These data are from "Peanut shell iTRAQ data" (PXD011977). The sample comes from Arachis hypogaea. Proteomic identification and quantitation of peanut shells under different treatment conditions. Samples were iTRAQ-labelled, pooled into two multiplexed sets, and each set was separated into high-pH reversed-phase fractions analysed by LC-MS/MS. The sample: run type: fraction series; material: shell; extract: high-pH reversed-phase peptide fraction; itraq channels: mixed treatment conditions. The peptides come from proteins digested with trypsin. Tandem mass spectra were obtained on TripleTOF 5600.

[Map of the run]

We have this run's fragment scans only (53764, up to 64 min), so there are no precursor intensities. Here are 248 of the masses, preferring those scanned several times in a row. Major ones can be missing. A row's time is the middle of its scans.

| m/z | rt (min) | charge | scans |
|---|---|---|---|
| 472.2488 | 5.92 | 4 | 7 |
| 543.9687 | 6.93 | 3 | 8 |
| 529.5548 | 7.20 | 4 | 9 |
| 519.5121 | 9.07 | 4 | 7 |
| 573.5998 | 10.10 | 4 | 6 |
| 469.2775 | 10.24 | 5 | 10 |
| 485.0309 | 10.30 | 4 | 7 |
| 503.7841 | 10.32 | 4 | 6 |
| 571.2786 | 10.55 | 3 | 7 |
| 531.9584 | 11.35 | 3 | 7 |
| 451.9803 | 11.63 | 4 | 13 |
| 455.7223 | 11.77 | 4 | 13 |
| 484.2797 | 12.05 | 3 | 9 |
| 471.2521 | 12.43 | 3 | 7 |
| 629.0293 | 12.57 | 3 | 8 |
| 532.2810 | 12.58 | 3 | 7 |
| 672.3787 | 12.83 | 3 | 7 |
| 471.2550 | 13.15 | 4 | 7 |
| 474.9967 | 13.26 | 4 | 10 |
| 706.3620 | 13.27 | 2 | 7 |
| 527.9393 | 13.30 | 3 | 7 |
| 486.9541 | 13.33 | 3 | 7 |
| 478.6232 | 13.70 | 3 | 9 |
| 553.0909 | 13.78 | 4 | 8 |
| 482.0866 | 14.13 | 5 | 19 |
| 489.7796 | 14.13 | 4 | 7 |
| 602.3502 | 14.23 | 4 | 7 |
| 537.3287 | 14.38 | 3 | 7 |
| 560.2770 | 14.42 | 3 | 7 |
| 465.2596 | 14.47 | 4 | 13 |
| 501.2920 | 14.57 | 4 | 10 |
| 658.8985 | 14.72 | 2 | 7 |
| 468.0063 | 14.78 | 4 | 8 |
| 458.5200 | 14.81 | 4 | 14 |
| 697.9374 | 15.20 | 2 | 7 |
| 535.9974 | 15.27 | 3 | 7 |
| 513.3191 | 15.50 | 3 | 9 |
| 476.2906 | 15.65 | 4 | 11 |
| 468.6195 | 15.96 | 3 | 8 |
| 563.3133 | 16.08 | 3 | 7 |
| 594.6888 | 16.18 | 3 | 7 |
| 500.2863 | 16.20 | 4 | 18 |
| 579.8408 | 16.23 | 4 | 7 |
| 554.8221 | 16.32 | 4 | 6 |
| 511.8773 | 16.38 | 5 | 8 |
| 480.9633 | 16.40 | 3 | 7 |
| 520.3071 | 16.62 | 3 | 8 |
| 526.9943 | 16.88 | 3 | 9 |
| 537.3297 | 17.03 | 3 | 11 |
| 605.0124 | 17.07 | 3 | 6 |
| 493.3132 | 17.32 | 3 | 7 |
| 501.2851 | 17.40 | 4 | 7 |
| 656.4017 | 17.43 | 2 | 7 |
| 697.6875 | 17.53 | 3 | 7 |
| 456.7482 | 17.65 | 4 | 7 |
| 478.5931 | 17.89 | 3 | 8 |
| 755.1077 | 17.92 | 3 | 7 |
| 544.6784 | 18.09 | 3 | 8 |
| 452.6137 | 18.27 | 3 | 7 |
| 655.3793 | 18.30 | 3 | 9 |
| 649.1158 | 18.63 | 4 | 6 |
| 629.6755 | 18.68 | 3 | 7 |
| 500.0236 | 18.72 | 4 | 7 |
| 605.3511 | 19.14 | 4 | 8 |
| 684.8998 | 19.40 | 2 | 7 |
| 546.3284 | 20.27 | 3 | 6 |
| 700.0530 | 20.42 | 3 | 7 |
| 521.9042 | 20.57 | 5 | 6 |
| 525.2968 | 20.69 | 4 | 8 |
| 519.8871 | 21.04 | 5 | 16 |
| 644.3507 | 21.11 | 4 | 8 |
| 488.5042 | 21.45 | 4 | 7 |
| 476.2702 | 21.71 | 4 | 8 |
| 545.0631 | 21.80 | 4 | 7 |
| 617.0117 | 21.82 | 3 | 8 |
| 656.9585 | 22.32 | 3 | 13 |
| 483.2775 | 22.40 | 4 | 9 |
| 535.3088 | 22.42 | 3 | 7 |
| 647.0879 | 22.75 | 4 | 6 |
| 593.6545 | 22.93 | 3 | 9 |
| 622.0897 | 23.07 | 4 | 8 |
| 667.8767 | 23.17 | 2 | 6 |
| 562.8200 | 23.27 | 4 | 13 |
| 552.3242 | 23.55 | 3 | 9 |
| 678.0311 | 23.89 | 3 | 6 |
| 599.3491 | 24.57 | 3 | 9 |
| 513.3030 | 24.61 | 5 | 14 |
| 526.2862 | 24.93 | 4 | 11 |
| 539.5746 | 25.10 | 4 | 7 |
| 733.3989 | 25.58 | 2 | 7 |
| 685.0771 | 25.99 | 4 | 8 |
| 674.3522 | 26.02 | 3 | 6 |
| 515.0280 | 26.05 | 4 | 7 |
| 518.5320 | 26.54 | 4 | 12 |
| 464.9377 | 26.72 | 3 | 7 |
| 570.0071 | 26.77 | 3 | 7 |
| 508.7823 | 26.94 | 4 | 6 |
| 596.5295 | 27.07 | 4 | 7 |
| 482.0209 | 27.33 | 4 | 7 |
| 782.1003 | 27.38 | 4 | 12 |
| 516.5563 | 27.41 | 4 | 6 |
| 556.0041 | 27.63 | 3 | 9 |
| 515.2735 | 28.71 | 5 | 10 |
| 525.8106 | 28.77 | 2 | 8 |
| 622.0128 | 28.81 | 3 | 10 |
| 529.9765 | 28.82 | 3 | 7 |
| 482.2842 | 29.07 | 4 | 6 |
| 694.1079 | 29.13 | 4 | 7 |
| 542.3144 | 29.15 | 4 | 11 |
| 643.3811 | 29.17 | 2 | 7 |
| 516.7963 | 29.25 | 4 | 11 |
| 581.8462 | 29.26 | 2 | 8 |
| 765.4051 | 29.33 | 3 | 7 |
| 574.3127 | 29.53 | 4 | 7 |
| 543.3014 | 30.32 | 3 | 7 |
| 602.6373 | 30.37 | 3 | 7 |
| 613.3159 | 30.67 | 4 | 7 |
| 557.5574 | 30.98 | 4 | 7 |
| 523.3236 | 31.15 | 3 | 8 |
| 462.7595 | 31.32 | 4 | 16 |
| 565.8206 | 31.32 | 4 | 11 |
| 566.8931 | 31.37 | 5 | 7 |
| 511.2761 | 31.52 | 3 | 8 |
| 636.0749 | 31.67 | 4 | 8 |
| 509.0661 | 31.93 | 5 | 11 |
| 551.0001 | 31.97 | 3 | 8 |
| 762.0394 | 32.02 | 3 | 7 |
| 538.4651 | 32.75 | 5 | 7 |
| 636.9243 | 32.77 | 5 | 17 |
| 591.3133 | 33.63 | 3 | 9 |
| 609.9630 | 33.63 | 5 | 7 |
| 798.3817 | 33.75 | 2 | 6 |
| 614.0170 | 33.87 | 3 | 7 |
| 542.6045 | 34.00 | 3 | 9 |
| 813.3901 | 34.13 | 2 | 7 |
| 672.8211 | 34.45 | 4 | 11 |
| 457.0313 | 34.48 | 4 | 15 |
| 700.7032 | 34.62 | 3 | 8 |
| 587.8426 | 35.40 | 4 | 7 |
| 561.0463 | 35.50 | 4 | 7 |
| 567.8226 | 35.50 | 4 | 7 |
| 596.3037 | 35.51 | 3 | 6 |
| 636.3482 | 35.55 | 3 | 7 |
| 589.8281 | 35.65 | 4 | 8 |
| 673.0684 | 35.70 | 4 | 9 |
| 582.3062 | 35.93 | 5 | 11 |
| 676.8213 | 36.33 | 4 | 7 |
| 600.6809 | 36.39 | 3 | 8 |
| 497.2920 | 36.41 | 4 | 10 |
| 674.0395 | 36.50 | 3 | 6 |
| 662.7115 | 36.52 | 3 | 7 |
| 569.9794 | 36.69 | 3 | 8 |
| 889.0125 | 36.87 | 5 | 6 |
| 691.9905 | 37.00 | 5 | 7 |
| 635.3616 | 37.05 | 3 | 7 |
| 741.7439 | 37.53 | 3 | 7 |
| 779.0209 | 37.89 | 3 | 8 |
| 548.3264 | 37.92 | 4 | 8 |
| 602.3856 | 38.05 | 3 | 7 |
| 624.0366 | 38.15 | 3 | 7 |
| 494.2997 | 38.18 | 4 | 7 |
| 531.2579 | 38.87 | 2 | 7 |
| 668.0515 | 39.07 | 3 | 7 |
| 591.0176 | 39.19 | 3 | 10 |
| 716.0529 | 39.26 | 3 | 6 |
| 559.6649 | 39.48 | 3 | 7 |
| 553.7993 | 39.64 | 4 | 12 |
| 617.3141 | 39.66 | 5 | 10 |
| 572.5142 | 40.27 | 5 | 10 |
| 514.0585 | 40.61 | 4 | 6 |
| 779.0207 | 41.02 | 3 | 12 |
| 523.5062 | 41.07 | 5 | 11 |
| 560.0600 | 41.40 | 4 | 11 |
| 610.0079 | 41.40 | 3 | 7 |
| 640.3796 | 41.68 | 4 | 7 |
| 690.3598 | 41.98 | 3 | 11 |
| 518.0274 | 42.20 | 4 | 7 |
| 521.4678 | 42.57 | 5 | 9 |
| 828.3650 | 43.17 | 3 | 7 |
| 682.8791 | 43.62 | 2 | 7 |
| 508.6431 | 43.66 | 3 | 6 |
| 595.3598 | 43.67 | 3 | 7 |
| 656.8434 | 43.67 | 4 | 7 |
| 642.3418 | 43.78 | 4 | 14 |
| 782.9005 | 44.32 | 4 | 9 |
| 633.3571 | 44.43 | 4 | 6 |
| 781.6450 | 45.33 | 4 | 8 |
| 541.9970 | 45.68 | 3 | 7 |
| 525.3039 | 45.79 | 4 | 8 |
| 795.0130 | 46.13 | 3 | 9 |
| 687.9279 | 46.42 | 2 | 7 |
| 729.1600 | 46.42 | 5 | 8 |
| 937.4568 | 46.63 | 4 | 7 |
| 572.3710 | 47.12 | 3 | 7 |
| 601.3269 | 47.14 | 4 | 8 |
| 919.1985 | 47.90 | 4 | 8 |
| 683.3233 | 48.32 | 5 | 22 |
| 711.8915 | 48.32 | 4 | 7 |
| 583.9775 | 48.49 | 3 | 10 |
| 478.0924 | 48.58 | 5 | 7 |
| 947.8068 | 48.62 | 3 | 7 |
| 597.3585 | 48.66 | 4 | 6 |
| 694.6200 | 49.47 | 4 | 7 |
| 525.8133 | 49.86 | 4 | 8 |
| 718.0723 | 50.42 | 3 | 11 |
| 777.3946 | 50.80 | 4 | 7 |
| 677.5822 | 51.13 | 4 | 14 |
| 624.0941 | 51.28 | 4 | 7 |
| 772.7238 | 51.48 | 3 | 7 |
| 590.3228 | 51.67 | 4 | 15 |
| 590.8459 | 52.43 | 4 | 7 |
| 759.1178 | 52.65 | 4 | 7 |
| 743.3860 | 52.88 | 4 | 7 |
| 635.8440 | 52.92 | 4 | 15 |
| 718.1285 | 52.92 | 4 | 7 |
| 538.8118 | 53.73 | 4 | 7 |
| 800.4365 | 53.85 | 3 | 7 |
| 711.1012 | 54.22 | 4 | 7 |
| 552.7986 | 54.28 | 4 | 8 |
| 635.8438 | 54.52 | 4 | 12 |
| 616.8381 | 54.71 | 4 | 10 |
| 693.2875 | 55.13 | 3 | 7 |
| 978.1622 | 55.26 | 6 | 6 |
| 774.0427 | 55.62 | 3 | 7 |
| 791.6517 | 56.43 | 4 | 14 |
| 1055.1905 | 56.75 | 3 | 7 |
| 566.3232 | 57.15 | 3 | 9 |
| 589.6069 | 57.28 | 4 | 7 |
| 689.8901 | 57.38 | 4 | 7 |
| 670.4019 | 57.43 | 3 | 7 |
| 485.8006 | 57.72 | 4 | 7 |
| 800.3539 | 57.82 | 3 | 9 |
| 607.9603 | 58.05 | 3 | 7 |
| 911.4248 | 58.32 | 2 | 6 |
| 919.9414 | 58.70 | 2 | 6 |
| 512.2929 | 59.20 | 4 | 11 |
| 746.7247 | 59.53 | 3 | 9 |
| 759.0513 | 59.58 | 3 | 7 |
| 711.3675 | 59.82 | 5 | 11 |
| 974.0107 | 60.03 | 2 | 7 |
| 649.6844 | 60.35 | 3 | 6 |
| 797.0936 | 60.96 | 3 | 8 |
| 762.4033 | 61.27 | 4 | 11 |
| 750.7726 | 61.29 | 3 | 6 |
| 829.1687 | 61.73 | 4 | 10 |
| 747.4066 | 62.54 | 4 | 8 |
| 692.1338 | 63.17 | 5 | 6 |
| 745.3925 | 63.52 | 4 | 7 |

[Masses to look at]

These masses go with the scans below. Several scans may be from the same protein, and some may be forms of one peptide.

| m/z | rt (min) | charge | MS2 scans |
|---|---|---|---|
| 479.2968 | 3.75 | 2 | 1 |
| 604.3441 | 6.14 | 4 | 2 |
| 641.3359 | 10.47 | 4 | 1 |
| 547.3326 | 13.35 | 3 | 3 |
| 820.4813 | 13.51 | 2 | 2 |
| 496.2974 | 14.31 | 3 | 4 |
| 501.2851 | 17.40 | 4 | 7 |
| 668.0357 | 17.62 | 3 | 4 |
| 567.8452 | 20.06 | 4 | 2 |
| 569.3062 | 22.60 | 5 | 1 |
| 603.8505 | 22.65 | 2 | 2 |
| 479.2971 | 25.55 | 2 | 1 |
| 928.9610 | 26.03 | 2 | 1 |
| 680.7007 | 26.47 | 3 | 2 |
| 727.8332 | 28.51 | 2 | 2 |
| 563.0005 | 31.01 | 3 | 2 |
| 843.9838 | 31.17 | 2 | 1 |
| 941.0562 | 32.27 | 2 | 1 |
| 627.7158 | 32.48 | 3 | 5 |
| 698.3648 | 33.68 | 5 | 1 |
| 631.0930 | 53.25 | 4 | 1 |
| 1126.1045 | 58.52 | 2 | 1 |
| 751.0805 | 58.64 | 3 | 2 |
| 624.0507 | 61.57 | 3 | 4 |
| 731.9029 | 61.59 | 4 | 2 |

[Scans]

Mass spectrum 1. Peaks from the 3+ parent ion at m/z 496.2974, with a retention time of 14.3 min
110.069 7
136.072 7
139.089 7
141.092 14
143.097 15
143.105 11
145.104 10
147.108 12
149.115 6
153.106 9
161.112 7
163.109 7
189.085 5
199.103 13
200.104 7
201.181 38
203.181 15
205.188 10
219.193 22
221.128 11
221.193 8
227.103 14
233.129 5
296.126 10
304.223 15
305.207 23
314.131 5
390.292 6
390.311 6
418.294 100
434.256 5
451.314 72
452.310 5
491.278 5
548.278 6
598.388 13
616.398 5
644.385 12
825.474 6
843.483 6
Proposed sequence: (itraq8)-LPESGTFK(itraq8)
Estimated probability: 0.99
Source protein: Patellin-3 (Ahy_A03g012295, A0A445DT01)
Peaks accounted for: 451.314 = y1, 598.388 = y2, 843.483 = y5, 418.294 = b1, 644.385 = b3, 825.474 = y5-H2O, 390.292 = a1, 616.398 = a3, 314.131 = internal PES

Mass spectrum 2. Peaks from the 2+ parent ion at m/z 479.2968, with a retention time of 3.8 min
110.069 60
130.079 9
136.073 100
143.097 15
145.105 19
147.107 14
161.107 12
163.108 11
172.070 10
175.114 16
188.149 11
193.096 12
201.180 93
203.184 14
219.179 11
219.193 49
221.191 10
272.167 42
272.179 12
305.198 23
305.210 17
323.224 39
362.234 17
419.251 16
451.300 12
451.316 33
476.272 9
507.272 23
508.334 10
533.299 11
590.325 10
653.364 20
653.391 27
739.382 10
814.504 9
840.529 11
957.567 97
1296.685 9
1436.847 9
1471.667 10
Proposed sequence: (itraq8)-GAPGVPR
Estimated probability: 0.90
Source protein: Uncharacterized protein (Ahy_A03g016262, A0A445E2R4)
Peaks accounted for: 272.167 = y2, 362.234 = b1, 305.210 = whole tag

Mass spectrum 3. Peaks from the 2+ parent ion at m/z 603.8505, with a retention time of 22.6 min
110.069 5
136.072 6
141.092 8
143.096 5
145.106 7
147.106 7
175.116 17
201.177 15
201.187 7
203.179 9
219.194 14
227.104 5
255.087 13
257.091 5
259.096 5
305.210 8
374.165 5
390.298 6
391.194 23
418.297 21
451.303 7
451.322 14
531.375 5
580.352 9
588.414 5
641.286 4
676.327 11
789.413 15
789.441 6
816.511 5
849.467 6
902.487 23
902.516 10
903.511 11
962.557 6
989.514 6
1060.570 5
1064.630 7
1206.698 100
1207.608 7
Proposed sequence: (itraq8)-LLGLDSER
Estimated probability: 0.95
Source protein: Glutathione synthetase (Ahy_B06g081108, A0A444YK58)
Peaks accounted for: 175.116 = y1, 391.194 = y3, 676.327 = y6, 789.413 = y7, 418.297 = b1, 531.375 = b2, 816.511 = b5, 374.165 = y3-NH3, 390.298 = a1, 1206.698 = prec

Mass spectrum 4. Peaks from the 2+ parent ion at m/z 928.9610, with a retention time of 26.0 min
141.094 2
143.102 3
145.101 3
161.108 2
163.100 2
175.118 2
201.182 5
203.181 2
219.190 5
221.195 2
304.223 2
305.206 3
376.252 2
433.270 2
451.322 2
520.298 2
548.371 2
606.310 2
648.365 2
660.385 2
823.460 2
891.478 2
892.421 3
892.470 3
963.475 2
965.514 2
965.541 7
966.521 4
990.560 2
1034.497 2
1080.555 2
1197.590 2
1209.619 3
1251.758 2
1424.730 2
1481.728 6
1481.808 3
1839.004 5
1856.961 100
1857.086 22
Proposed sequence: (itraq8)-AGSQEDAAYILMQR
Estimated probability: 0.90
Source protein: a variant or close relative of Glutathione synthetase (Ahy_B06g081108, A0A444YK58)
Peaks accounted for: 175.118 = y1, 660.385 = y5, 823.460 = y6, 965.514 = y8, 1080.555 = y9, 1481.728 = y13, 376.252 = b1, 433.270 = b2, 520.298 = b3, 648.365 = b4, 892.421 = b6, 963.475 = b7, 1034.497 = b8, 1197.590 = b9, 1856.961 = prec

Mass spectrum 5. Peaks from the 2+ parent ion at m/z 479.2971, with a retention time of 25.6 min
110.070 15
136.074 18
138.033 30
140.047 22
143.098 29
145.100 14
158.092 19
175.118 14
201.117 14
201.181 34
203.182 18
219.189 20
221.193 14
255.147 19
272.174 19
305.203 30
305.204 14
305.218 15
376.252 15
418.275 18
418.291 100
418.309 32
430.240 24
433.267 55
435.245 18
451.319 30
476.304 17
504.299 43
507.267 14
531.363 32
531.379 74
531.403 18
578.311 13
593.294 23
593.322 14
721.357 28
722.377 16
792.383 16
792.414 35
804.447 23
Proposed sequence: (itraq8)-GAPGVPR
Estimated probability: 0.90
Source protein: Uncharacterized protein (Ahy_A03g016262, A0A445E2R4)
Peaks accounted for: 175.118 = y1, 272.174 = y2, 433.267 = b2, 158.092 = y1-NH3, 255.147 = y2-NH3

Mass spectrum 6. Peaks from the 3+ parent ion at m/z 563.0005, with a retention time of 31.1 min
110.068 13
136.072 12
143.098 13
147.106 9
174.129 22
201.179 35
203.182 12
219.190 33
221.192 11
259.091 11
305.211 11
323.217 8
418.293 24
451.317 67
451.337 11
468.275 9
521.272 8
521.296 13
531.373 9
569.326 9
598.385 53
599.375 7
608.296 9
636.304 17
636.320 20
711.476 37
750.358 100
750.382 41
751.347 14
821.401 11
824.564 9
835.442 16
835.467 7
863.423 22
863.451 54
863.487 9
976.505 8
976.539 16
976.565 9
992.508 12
Proposed sequence: (itraq8)-TDDNILLFK(itraq8)
Estimated probability: 0.99
Source protein: Prolyl endopeptidase (Ahy_B09g099617, A0A444XV98)
Peaks accounted for: 451.317 = y1, 598.385 = y2, 711.476 = y3, 824.564 = y4, 521.296 = b2, 636.320 = b3, 750.358 = b4, 863.451 = b5, 976.539 = b6

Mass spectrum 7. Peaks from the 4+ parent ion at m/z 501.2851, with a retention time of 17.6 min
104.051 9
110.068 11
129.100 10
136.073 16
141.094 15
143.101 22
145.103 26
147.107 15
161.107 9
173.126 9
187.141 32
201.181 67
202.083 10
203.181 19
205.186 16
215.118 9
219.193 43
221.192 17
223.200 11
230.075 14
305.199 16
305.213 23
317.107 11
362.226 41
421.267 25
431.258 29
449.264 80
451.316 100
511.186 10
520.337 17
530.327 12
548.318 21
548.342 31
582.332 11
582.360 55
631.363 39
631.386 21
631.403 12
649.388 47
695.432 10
Proposed sequence: (itraq8)-GSVTISNDGATIMK(itraq8)
Estimated probability: 0.90
Source protein: T-complex protein 1 subunit eta (Ahy_B07g088363, A0A444YEC9)
Peaks accounted for: 451.316 = y1, 582.360 = y2, 695.432 = y3, 449.264 = b2, 548.342 = b3, 649.388 = b4, 431.258 = b2-H2O, 530.327 = b3-H2O, 631.363 = b4-H2O, 421.267 = a2, 520.337 = a3, 202.083 = internal SN, 230.075 = internal ND, 317.107 = internal SND, 104.051 = immonium M, 305.213 = whole tag

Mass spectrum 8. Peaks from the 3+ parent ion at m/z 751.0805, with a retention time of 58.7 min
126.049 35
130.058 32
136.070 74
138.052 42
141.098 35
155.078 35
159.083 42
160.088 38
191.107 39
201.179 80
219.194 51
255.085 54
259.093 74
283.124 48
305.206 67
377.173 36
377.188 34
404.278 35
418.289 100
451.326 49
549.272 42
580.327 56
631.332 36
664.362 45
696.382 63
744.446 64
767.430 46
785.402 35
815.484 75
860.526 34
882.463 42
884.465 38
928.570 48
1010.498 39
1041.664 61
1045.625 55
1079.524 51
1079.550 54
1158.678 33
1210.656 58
Proposed sequence: (itraq8)-LYDADQSLLLALANTGIR
Estimated probability: 0.90
Source protein: glucan endo-1,3-beta-D-glucosidase (Ahy_A03g010816, A0A445DNL0)
Peaks accounted for: 744.446 = y7, 815.484 = y8, 928.570 = y9, 1041.664 = y10, 696.382 = b3, 767.430 = b4, 882.463 = b5, 1210.656 = b8, 1079.524 = b7-H2O

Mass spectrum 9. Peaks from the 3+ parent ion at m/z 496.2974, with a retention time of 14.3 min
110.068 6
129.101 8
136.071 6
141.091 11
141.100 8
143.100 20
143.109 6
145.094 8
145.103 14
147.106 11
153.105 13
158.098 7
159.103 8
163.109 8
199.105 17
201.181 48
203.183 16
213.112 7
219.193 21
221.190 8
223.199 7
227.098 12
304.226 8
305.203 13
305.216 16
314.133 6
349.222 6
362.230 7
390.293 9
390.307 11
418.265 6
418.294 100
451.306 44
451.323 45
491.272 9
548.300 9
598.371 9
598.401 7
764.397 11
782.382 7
Proposed sequence: (itraq8)-LPESGTFK(itraq8)
Estimated probability: 0.90
Source protein: Patellin-3 (Ahy_A03g012295, A0A445DT01)
Peaks accounted for: 451.323 = y1, 418.294 = b1, 390.307 = a1, 314.133 = internal PES

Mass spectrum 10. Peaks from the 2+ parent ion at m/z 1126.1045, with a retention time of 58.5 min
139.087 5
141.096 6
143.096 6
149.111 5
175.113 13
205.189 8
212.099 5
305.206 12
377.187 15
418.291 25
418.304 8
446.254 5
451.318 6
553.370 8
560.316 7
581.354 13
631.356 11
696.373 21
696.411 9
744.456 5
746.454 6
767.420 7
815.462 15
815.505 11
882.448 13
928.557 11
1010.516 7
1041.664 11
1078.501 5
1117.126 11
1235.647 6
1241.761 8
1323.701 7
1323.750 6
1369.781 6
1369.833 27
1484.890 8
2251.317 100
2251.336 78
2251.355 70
The same neutral mass as scan 8, at another charge and at about the same time. The peaks in common include that scan's b4, b5 and y9.
Proposed sequence: (itraq8)-LYDADQSLLLALANTGIR
Estimated probability: 0.99
Source protein: glucan endo-1,3-beta-D-glucosidase (Ahy_A03g010816, A0A445DNL0)
Peaks accounted for: 560.316 = y5, 631.356 = y6, 815.462 = y8, 928.557 = y9, 1241.761 = y12, 1369.833 = y13, 418.291 = b1, 581.354 = b2, 767.420 = b4, 882.448 = b5, 1010.516 = b6, 1323.701 = b9, 553.370 = a2, 1117.126 = prec-H2O^2

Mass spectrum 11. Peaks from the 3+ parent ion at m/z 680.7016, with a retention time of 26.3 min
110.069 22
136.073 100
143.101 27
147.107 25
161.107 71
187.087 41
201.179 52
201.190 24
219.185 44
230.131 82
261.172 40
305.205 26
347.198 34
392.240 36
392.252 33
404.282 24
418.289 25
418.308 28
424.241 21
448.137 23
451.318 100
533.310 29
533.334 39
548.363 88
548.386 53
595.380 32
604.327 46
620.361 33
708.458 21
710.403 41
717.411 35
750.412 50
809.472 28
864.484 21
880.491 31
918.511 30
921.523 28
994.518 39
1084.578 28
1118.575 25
Proposed sequence: (itraq8)-ALTC(cam)PAAELVDGSK(itraq8)
Estimated probability: 0.99
Source protein: Chromophore lyase CRL (Ahy_A08g041155, A0A444XXI6)
Peaks accounted for: 451.318 = y1, 595.380 = y3, 710.403 = y4, 809.472 = y5, 750.412 = b4, 918.511 = b6, 1118.575 = b8, 261.172 = y2-NH3^2, 347.198 = y4-NH3^2

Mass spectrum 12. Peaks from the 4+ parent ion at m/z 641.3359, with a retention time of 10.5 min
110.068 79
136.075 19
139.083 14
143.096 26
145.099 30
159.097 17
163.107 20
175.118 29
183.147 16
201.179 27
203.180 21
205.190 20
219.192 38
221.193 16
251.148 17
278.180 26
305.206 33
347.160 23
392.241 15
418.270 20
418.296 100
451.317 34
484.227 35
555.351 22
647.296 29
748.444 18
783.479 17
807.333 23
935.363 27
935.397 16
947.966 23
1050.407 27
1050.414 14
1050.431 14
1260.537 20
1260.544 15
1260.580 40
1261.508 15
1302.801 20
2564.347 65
Proposed sequence: (itraq8)-LHLDSK(itraq8)PIDQC(cam)YHGDR
Estimated probability: 0.99
Source protein: Gamma-interferon-inducible lysosomal thiol reductase (Ahy_A01g004342, A0A445EVT5)
Peaks accounted for: 175.118 = y1, 484.227 = y4, 647.296 = y5, 807.333 = y6, 935.363 = y7, 1050.407 = y8, 1260.544 = y10, 947.966 = y13^2, 418.296 = b1, 555.351 = b2, 278.180 = b2^2, 783.479 = b4, 392.241 = b4^2, 1302.801 = b6, 748.444 = b8-NH3^2, 136.075 = immonium Y

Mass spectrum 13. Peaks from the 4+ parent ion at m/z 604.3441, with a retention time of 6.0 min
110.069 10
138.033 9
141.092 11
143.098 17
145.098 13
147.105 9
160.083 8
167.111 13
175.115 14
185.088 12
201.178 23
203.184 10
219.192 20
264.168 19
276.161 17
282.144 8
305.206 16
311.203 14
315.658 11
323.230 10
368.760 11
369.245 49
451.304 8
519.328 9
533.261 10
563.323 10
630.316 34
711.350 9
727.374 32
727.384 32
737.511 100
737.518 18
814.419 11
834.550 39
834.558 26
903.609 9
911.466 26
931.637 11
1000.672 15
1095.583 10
Proposed sequence: (itraq8)-K(itraq8)PPPPPPPSPSPPAGETR
Estimated probability: 0.90
Source protein: RRM domain-containing protein (Ahy_Scaffold1g107434, A0A444WVN4)
Peaks accounted for: 533.261 = y5, 630.316 = y6, 315.658 = y6^2, 727.374 = y7, 814.419 = y8, 911.466 = y9, 737.511 = b1, 834.558 = b2, 931.637 = b3, 903.609 = a3, 282.144 = internal PPS

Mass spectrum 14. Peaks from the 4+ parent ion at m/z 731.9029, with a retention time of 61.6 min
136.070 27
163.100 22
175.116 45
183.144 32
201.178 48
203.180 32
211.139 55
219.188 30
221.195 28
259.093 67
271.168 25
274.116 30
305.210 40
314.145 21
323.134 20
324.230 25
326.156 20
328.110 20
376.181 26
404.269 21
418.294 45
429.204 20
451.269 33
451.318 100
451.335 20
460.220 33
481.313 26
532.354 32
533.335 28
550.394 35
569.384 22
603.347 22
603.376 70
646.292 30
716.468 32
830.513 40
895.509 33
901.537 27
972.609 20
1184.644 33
Proposed sequence: (itraq8)-INAINAATEAAC(cam)LILSVDETVK(itraq8)
Estimated probability: 0.90
Source protein: T-complex protein 1 subunit eta (Ahy_B07g088363, A0A444YEC9)
Peaks accounted for: 451.318 = y1, 550.394 = y2, 895.509 = y5, 418.294 = b1, 603.376 = b3, 716.468 = b4, 830.513 = b5, 901.537 = b6, 1184.644 = b9-H2O

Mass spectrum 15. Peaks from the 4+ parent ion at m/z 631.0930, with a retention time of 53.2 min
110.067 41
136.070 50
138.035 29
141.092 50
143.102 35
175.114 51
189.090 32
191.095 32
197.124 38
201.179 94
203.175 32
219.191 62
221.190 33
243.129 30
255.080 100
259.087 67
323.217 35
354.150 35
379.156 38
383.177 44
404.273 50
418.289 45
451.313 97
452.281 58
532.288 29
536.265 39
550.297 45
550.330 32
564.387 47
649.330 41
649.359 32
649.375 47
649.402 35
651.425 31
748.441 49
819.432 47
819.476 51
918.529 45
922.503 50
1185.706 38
Proposed sequence: (itraq8)-TGSVVSQSQSAPGLVGLLETMR
Estimated probability: 0.60
Source protein: MHD1 domain-containing protein (Ahy_B08g089972, A0A444XZA6), if the peptide is right
Peaks accounted for: 649.330 = y5, 819.432 = y7, 649.375 = b4, 748.441 = b5

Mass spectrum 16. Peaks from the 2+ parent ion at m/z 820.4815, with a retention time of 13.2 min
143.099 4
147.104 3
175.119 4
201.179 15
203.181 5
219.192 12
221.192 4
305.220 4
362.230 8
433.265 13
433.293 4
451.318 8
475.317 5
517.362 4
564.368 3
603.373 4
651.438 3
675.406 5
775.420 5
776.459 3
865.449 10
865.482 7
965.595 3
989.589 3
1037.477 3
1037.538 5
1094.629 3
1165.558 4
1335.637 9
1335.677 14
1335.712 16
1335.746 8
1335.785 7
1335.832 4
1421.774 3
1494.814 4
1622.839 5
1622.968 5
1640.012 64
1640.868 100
Proposed sequence: (itraq8)-QLETNVSLK(itraq8)
Estimated probability: 0.90
Source protein: NAD-dependent epimerase/dehydratase domain-containing protein (Ahy_A06g027525, A0A445CNY6)
Peaks accounted for: 451.318 = y1, 651.438 = y3, 965.595 = y6, 1094.629 = y7, 433.265 = b1, 675.406 = b3, 776.459 = b4

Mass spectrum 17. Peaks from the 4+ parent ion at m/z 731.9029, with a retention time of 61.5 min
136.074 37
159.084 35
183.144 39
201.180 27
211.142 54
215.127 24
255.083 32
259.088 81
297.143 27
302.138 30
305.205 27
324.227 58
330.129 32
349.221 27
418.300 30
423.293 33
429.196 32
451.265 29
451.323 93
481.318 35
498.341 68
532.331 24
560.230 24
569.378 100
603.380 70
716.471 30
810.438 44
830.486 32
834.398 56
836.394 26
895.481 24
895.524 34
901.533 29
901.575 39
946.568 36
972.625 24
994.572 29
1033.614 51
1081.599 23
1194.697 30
Same precursor as scan 14 and at about the same time. The peaks in common include scan 14's b1, b3, b4, b6 and y1.
Proposed sequence: (itraq8)-INAINAATEAAC(cam)LILSVDETVK(itraq8)
Estimated probability: 0.90
Source protein: T-complex protein 1 subunit eta (Ahy_B07g088363, A0A444YEC9)
Peaks accounted for: 451.323 = y1, 994.572 = y6, 1081.599 = y7, 1194.697 = y8, 418.300 = b1, 532.331 = b2, 603.380 = b3, 716.471 = b4, 901.533 = b6, 302.138 = internal ATE

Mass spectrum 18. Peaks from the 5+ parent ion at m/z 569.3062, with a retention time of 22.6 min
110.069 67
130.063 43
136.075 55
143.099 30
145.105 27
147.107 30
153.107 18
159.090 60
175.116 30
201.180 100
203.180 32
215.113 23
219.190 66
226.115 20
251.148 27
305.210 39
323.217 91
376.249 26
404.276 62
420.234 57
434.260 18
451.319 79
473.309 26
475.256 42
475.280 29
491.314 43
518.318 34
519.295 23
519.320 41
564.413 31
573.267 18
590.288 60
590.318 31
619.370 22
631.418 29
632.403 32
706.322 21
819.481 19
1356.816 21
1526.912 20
Proposed sequence: no reliable match

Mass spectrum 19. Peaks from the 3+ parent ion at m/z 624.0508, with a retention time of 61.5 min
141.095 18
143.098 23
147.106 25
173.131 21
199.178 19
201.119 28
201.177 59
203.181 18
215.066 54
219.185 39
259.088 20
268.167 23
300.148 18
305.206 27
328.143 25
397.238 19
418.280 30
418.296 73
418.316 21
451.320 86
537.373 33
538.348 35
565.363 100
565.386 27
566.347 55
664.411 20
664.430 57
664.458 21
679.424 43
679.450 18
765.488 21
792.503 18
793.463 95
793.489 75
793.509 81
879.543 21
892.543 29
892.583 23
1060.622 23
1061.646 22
Proposed sequence: (itraq8)-LFVEVVSLLDK(itraq8)
Estimated probability: 0.99
Source protein: Peroxisomal membrane protein PEX14 (Ahy_A01g001958, A0A445EPS2)
Peaks accounted for: 451.320 = y1, 566.347 = y2, 679.424 = y3, 792.503 = y4, 879.543 = y5, 418.296 = b1, 565.363 = b2, 664.430 = b3, 793.463 = b4, 892.543 = b5, 1060.622 = b7-H2O, 537.373 = a2

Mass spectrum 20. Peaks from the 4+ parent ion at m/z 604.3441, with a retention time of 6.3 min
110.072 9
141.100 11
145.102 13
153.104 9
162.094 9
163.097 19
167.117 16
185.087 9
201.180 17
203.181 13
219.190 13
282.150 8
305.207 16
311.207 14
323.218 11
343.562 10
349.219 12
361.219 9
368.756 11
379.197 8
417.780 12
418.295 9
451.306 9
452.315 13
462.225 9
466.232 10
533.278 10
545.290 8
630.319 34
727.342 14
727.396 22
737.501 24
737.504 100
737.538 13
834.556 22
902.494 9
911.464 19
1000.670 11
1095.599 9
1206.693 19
The same precursor as scan 13 and at about the same time. Shared peaks include scan 13's b1, b2, y6 and y9.
Proposed sequence: (itraq8)-K(itraq8)PPPPPPPSPSPPAGETR
Estimated probability: 0.90
Source protein: RRM domain-containing protein (Ahy_Scaffold1g107434, A0A444WVN4)
Peaks accounted for: 462.225 = y4, 630.319 = y6, 911.464 = y9, 737.504 = b1, 834.556 = b2, 417.780 = b2^2, 305.207 = whole tag

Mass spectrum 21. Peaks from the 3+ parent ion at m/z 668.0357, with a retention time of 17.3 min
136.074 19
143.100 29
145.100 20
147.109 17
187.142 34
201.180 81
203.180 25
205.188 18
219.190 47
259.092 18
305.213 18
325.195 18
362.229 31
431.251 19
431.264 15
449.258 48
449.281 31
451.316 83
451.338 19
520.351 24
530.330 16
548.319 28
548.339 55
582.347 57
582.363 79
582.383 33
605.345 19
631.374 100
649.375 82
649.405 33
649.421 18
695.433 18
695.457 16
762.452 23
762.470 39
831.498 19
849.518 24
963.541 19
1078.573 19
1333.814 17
Same neutral mass as scan 7, in a different charge state and at about the same time. Shared peaks include that scan's b2, b3, b4, y1, y2 and y3.
Proposed sequence: (itraq8)-GSVTISNDGATIMK(itraq8)
Estimated probability: 0.99
Source protein: T-complex protein 1 subunit eta (Ahy_B07g088363, A0A444YEC9)
Peaks accounted for: 451.316 = y1, 582.363 = y2, 695.433 = y3, 362.229 = b1, 449.258 = b2, 548.339 = b3, 649.375 = b4, 762.470 = b5, 963.541 = b7, 1078.573 = b8, 849.518 = y5-H2O, 431.251 = b2-H2O, 530.330 = b3-H2O, 631.374 = b4-H2O, 831.498 = b6-H2O, 305.213 = whole tag

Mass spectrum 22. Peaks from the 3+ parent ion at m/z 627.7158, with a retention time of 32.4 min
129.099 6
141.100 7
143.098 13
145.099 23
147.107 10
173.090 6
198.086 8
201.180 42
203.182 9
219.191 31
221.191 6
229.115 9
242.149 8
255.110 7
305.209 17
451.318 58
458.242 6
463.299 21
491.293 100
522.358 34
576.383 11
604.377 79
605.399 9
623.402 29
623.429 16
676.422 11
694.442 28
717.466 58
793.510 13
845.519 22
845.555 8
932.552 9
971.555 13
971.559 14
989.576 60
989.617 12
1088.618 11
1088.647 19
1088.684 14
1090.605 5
Proposed sequence: (itraq8)-WILQSGVVATAK(itraq8)
Estimated probability: 0.99
Source protein: Legume lectin domain-containing protein (Ahy_B07g086330, A0A444Y9I6)
Peaks accounted for: 451.318 = y1, 522.358 = y2, 623.402 = y3, 694.442 = y4, 793.510 = y5, 491.293 = b1, 604.377 = b2, 717.466 = b3, 845.519 = b4, 932.552 = b5, 989.576 = b6, 1088.647 = b7, 605.399 = y3-H2O, 971.559 = b6-H2O, 463.299 = a1, 576.383 = a2, 173.090 = internal AT, 242.149 = internal LQ

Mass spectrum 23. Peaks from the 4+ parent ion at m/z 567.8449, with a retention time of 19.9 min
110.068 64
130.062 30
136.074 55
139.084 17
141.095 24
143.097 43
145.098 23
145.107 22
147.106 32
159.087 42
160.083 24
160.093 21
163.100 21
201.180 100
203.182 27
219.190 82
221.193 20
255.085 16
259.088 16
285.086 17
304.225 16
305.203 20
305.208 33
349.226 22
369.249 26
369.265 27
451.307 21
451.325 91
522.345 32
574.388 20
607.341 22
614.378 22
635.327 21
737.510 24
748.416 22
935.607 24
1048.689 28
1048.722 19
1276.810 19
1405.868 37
Proposed sequence: (itraq8)-K(itraq8)PTLVEEAAQAAK(itraq8)
Estimated probability: 0.99
Source protein: Peroxisomal membrane protein PEX14 (Ahy_A01g001958, A0A445EPS2)
Peaks accounted for: 451.325 = y1, 737.510 = b1, 369.265 = b1^2, 935.607 = b3, 1048.689 = b4, 574.388 = b5^2, 1276.810 = b6, 1405.868 = b7

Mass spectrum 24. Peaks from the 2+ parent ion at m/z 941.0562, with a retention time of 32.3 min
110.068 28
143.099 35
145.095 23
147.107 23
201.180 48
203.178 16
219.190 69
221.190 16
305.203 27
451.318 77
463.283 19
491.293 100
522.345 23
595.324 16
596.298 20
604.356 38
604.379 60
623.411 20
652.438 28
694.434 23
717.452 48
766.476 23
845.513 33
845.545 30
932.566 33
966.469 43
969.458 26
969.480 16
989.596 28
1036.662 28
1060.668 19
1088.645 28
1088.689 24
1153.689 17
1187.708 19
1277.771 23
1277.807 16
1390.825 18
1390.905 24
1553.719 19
The same neutral mass as scan 22, in a different charge state and at about the same time. The peaks in common include scan 22's b3, b4, b5, b7, y1, y2, y3 and y4.
Proposed sequence: (itraq8)-WILQSGVVATAK(itraq8)
Estimated probability: 0.99
Source protein: Legume lectin domain-containing protein (Ahy_B07g086330, A0A444Y9I6)
Peaks accounted for: 451.318 = y1, 522.345 = y2, 623.411 = y3, 694.434 = y4, 1277.771 = y10, 491.293 = b1, 604.379 = b2, 717.452 = b3, 845.513 = b4, 932.566 = b5, 1088.645 = b7, 1187.708 = b8

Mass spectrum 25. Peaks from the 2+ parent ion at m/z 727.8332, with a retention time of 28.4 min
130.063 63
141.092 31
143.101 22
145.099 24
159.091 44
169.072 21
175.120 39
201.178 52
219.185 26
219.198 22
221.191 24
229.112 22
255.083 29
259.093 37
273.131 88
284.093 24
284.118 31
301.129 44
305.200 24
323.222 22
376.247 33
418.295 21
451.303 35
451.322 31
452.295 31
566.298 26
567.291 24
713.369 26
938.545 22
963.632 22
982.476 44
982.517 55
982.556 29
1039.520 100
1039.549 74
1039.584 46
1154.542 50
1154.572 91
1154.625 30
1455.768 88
Proposed sequence: NWDGPTAFYVER
Estimated probability: 0.99
Source protein: Fructose-1,6-bisphosphatase, cytosolic (Ahy_A05g021850, A0A444YX51)
Peaks accounted for: 175.120 = y1, 566.298 = y4, 713.369 = y5, 982.517 = y8, 1039.520 = y9, 1154.542 = y10, 301.129 = b2, 273.131 = a2, 159.091 = immonium W

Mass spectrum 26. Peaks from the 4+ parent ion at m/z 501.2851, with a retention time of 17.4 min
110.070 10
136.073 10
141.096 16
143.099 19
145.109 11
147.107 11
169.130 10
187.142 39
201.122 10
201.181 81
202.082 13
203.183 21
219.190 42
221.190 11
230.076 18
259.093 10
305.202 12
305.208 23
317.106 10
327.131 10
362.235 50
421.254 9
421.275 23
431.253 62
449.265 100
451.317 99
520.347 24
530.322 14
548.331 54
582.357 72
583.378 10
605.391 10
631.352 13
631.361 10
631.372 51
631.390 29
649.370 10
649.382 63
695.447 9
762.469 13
Same precursor as scan 7 and at about the same time. Recurring here: scan 7's b2, b3, b4, y1, y2 and y3.
Proposed sequence: (itraq8)-GSVTISNDGATIMK(itraq8)
Estimated probability: 0.99
Source protein: T-complex protein 1 subunit eta (Ahy_B07g088363, A0A444YEC9)
Peaks accounted for: 451.317 = y1, 582.357 = y2, 695.447 = y3, 362.235 = b1, 449.265 = b2, 548.331 = b3, 649.382 = b4, 762.469 = b5, 431.253 = b2-H2O, 530.322 = b3-H2O, 631.372 = b4-H2O, 421.275 = a2, 201.122 = internal VT, 202.082 = internal SN, 230.076 = internal ND, 317.106 = internal SND

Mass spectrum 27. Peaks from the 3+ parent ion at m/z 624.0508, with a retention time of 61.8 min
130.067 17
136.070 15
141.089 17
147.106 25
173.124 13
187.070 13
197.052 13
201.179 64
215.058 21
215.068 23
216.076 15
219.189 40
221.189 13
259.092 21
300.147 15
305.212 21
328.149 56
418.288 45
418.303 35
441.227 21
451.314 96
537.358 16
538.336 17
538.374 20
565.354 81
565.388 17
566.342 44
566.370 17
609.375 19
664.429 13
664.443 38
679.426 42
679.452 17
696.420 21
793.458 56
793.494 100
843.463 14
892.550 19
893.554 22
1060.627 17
Same precursor as scan 19 and at about the same time. The peaks in common include scan 19's b1, b2, b3, b4, b5, y1, y2 and y3.
Proposed sequence: (itraq8)-LFVEVVSLLDK(itraq8)
Estimated probability: 0.99
Source protein: Peroxisomal membrane protein PEX14 (Ahy_A01g001958, A0A445EPS2)
Peaks accounted for: 451.314 = y1, 566.342 = y2, 679.426 = y3, 418.303 = b1, 565.354 = b2, 664.429 = b3, 793.458 = b4, 892.550 = b5, 1060.627 = b7-H2O, 537.358 = a2, 305.212 = whole tag, 893.554 = b5 M+1

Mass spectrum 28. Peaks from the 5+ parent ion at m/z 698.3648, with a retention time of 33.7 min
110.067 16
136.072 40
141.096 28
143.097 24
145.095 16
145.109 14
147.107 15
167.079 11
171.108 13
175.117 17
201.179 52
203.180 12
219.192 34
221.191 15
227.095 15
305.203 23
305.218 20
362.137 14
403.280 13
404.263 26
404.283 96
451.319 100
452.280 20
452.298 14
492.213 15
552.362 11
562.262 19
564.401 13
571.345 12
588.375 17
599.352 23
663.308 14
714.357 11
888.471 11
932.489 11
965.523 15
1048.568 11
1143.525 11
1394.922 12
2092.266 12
Proposed sequence: (itraq8)-VPSVYDTMPTGPEAPQEHVILDENIK(itraq8)
Estimated probability: 0.60
Source protein: Prolyl endopeptidase (Ahy_B09g099617, A0A444XV98), if the peptide is right
Peaks accounted for: 451.319 = y1, 564.401 = y2, 404.283 = b1, 588.375 = b3, 965.523 = b6, 1048.568 = b7-H2O

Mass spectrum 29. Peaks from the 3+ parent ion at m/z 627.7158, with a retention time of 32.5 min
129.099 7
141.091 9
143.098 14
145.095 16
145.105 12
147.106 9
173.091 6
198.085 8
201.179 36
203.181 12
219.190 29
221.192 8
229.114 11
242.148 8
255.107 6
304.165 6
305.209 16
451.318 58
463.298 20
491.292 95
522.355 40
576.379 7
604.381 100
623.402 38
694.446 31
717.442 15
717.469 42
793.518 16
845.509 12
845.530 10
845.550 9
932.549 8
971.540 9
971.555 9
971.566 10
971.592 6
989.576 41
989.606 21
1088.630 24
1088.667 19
Same precursor as scan 22 and at about the same time. Recurring here: that scan's b5, b6, b7, y1, y2, y3, y4 and y5.
Proposed sequence: (itraq8)-WILQSGVVATAK(itraq8)
Estimated probability: 0.99
Source protein: Legume lectin domain-containing protein (Ahy_B07g086330, A0A444Y9I6)
Peaks accounted for: 451.318 = y1, 522.355 = y2, 623.402 = y3, 694.446 = y4, 793.518 = y5, 491.292 = b1, 604.381 = b2, 717.469 = b3, 845.509 = b4, 932.549 = b5, 989.576 = b6, 1088.630 = b7, 971.566 = b6-H2O, 463.298 = a1, 576.379 = a2, 173.091 = internal AT, 242.148 = internal LQ

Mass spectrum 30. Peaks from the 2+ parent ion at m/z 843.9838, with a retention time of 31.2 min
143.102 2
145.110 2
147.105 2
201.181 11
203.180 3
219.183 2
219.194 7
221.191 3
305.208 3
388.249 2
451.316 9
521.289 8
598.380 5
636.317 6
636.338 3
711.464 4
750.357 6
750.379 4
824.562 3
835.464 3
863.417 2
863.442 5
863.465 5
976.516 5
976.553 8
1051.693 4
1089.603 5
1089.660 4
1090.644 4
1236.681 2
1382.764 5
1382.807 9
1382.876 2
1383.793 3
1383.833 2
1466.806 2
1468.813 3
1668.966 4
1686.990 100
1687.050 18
Same neutral mass as scan 6, at another charge and at about the same time. Recurring here: that scan's b2, b3, b4, b5, y1, y2, y3 and y4.
Proposed sequence: (itraq8)-TDDNILLFK(itraq8)
Estimated probability: 0.99
Source protein: Prolyl endopeptidase (Ahy_B09g099617, A0A444XV98)
Peaks accounted for: 451.316 = y1, 598.380 = y2, 711.464 = y3, 824.562 = y4, 1051.693 = y6, 521.289 = b2, 636.317 = b3, 750.357 = b4, 863.442 = b5, 976.516 = b6, 1089.603 = b7, 1236.681 = b8, 1686.990 = prec

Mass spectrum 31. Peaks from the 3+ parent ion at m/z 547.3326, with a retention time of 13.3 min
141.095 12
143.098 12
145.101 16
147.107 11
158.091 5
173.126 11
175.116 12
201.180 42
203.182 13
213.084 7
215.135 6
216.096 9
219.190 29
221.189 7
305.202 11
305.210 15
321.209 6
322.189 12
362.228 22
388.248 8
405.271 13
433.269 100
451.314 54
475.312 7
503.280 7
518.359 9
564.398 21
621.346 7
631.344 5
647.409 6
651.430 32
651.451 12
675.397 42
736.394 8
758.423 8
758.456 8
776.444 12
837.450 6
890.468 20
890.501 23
The same neutral mass as scan 16, in a different charge state and at about the same time. The peaks in common include scan 16's b1, b3, b4, y1 and y3.
Proposed sequence: (itraq8)-QLETNVSLK(itraq8)
Estimated probability: 0.99
Source protein: NAD-dependent epimerase/dehydratase domain-containing protein (Ahy_A06g027525, A0A445CNY6)
Peaks accounted for: 451.314 = y1, 564.398 = y2, 651.430 = y3, 433.269 = b1, 675.397 = b3, 776.444 = b4, 890.501 = b5, 758.423 = b4-H2O, 405.271 = a1, 518.359 = a2, 647.409 = a3, 216.096 = internal TN, 305.210 = whole tag

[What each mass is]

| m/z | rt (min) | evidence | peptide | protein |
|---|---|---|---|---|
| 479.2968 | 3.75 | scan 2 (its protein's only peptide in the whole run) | (itraq8)-GAPGVPR | Uncharacterized protein (A0A445E2R4) (rests on one peptide) |
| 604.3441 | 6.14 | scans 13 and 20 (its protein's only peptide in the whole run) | (itraq8)-K(itraq8)PPPPPPPSPSPPAGETR | RRM domain-containing protein (A0A444WVN4) (rests on one peptide) |
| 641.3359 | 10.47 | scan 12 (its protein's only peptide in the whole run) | (itraq8)-LHLDSK(itraq8)PIDQC(cam)YHGDR | Gamma-interferon-inducible lysosomal thiol reductase (A0A445EVT5) (rests on one peptide) |
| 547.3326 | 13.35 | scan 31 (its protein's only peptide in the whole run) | (itraq8)-QLETNVSLK(itraq8) | NAD-dependent epimerase/dehydratase domain-containing protein (A0A445CNY6) (rests on one peptide) |
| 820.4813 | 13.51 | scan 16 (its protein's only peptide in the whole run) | (itraq8)-QLETNVSLK(itraq8) | NAD-dependent epimerase/dehydratase domain-containing protein (A0A445CNY6) (rests on one peptide) |
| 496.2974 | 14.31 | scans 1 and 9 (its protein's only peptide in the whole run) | (itraq8)-LPESGTFK(itraq8) | Patellin-3 (A0A445DT01) (rests on one peptide) |
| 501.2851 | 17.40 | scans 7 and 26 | (itraq8)-GSVTISNDGATIMK(itraq8) | T-complex protein 1 subunit eta (A0A444YEC9) |
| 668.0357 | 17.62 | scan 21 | (itraq8)-GSVTISNDGATIMK(itraq8) | T-complex protein 1 subunit eta (A0A444YEC9) |
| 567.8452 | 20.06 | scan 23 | (itraq8)-K(itraq8)PTLVEEAAQAAK(itraq8) | Peroxisomal membrane protein PEX14 (A0A445EPS2) |
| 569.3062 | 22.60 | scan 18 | unknown | - |
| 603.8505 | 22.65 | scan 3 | (itraq8)-LLGLDSER | Glutathione synthetase (A0A444YK58) |
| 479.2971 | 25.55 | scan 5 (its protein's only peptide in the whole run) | (itraq8)-GAPGVPR | Uncharacterized protein (A0A445E2R4) (rests on one peptide) |
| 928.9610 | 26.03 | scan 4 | (itraq8)-AGSQEDAAYILMQR | a variant or close relative of Glutathione synthetase (A0A444YK58) |
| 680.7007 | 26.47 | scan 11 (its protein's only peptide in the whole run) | (itraq8)-ALTC(cam)PAAELVDGSK(itraq8) | Chromophore lyase CRL (A0A444XXI6) (rests on one peptide) |
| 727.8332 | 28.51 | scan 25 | NWDGPTAFYVER | Fructose-1,6-bisphosphatase, cytosolic (A0A444YX51) |
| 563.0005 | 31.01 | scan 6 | (itraq8)-TDDNILLFK(itraq8) | Prolyl endopeptidase (A0A444XV98) |
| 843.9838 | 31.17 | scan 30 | (itraq8)-TDDNILLFK(itraq8) | Prolyl endopeptidase (A0A444XV98) |
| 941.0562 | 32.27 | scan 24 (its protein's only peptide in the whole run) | (itraq8)-WILQSGVVATAK(itraq8) | Legume lectin domain-containing protein (A0A444Y9I6) (rests on one peptide) |
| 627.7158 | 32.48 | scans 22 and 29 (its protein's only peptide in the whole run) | (itraq8)-WILQSGVVATAK(itraq8) | Legume lectin domain-containing protein (A0A444Y9I6) (rests on one peptide) |
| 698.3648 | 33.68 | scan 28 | (itraq8)-VPSVYDTMPTGPEAPQEHVILDENIK(itraq8) (uncertain) | Prolyl endopeptidase (A0A444XV98), if the peptide is right |
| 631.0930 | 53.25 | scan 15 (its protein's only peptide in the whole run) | (itraq8)-TGSVVSQSQSAPGLVGLLETMR (uncertain) | MHD1 domain-containing protein (A0A444XZA6), if the peptide is right (rests on one peptide) |
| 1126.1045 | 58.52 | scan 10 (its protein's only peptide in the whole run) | (itraq8)-LYDADQSLLLALANTGIR | glucan endo-1,3-beta-D-glucosidase (A0A445DNL0) (rests on one peptide) |
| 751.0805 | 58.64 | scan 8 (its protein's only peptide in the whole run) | (itraq8)-LYDADQSLLLALANTGIR | glucan endo-1,3-beta-D-glucosidase (A0A445DNL0) (rests on one peptide) |
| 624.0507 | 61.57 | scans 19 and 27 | (itraq8)-LFVEVVSLLDK(itraq8) | Peroxisomal membrane protein PEX14 (A0A445EPS2) |
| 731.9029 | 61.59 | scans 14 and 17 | (itraq8)-INAINAATEAAC(cam)LILSVDETVK(itraq8) | T-complex protein 1 subunit eta (A0A444YEC9) |

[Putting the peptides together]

- Scans 3 and 4: 2 peptides of Glutathione synthetase (Ahy_B06g081108, A0A444YK58) or of its close relatives.
- Scans 7, 14, 17, 21 and 26: 2 peptides of T-complex protein 1 subunit eta (Ahy_B07g088363, A0A444YEC9). These scans cover residues 57-70 and 528-549 of its 585 residues.
- Scans 19, 23 and 27: 2 peptides of Peroxisomal membrane protein PEX14 (Ahy_A01g001958, A0A445EPS2). These scans cover residues 332-344 and 370-380 of its 673 residues.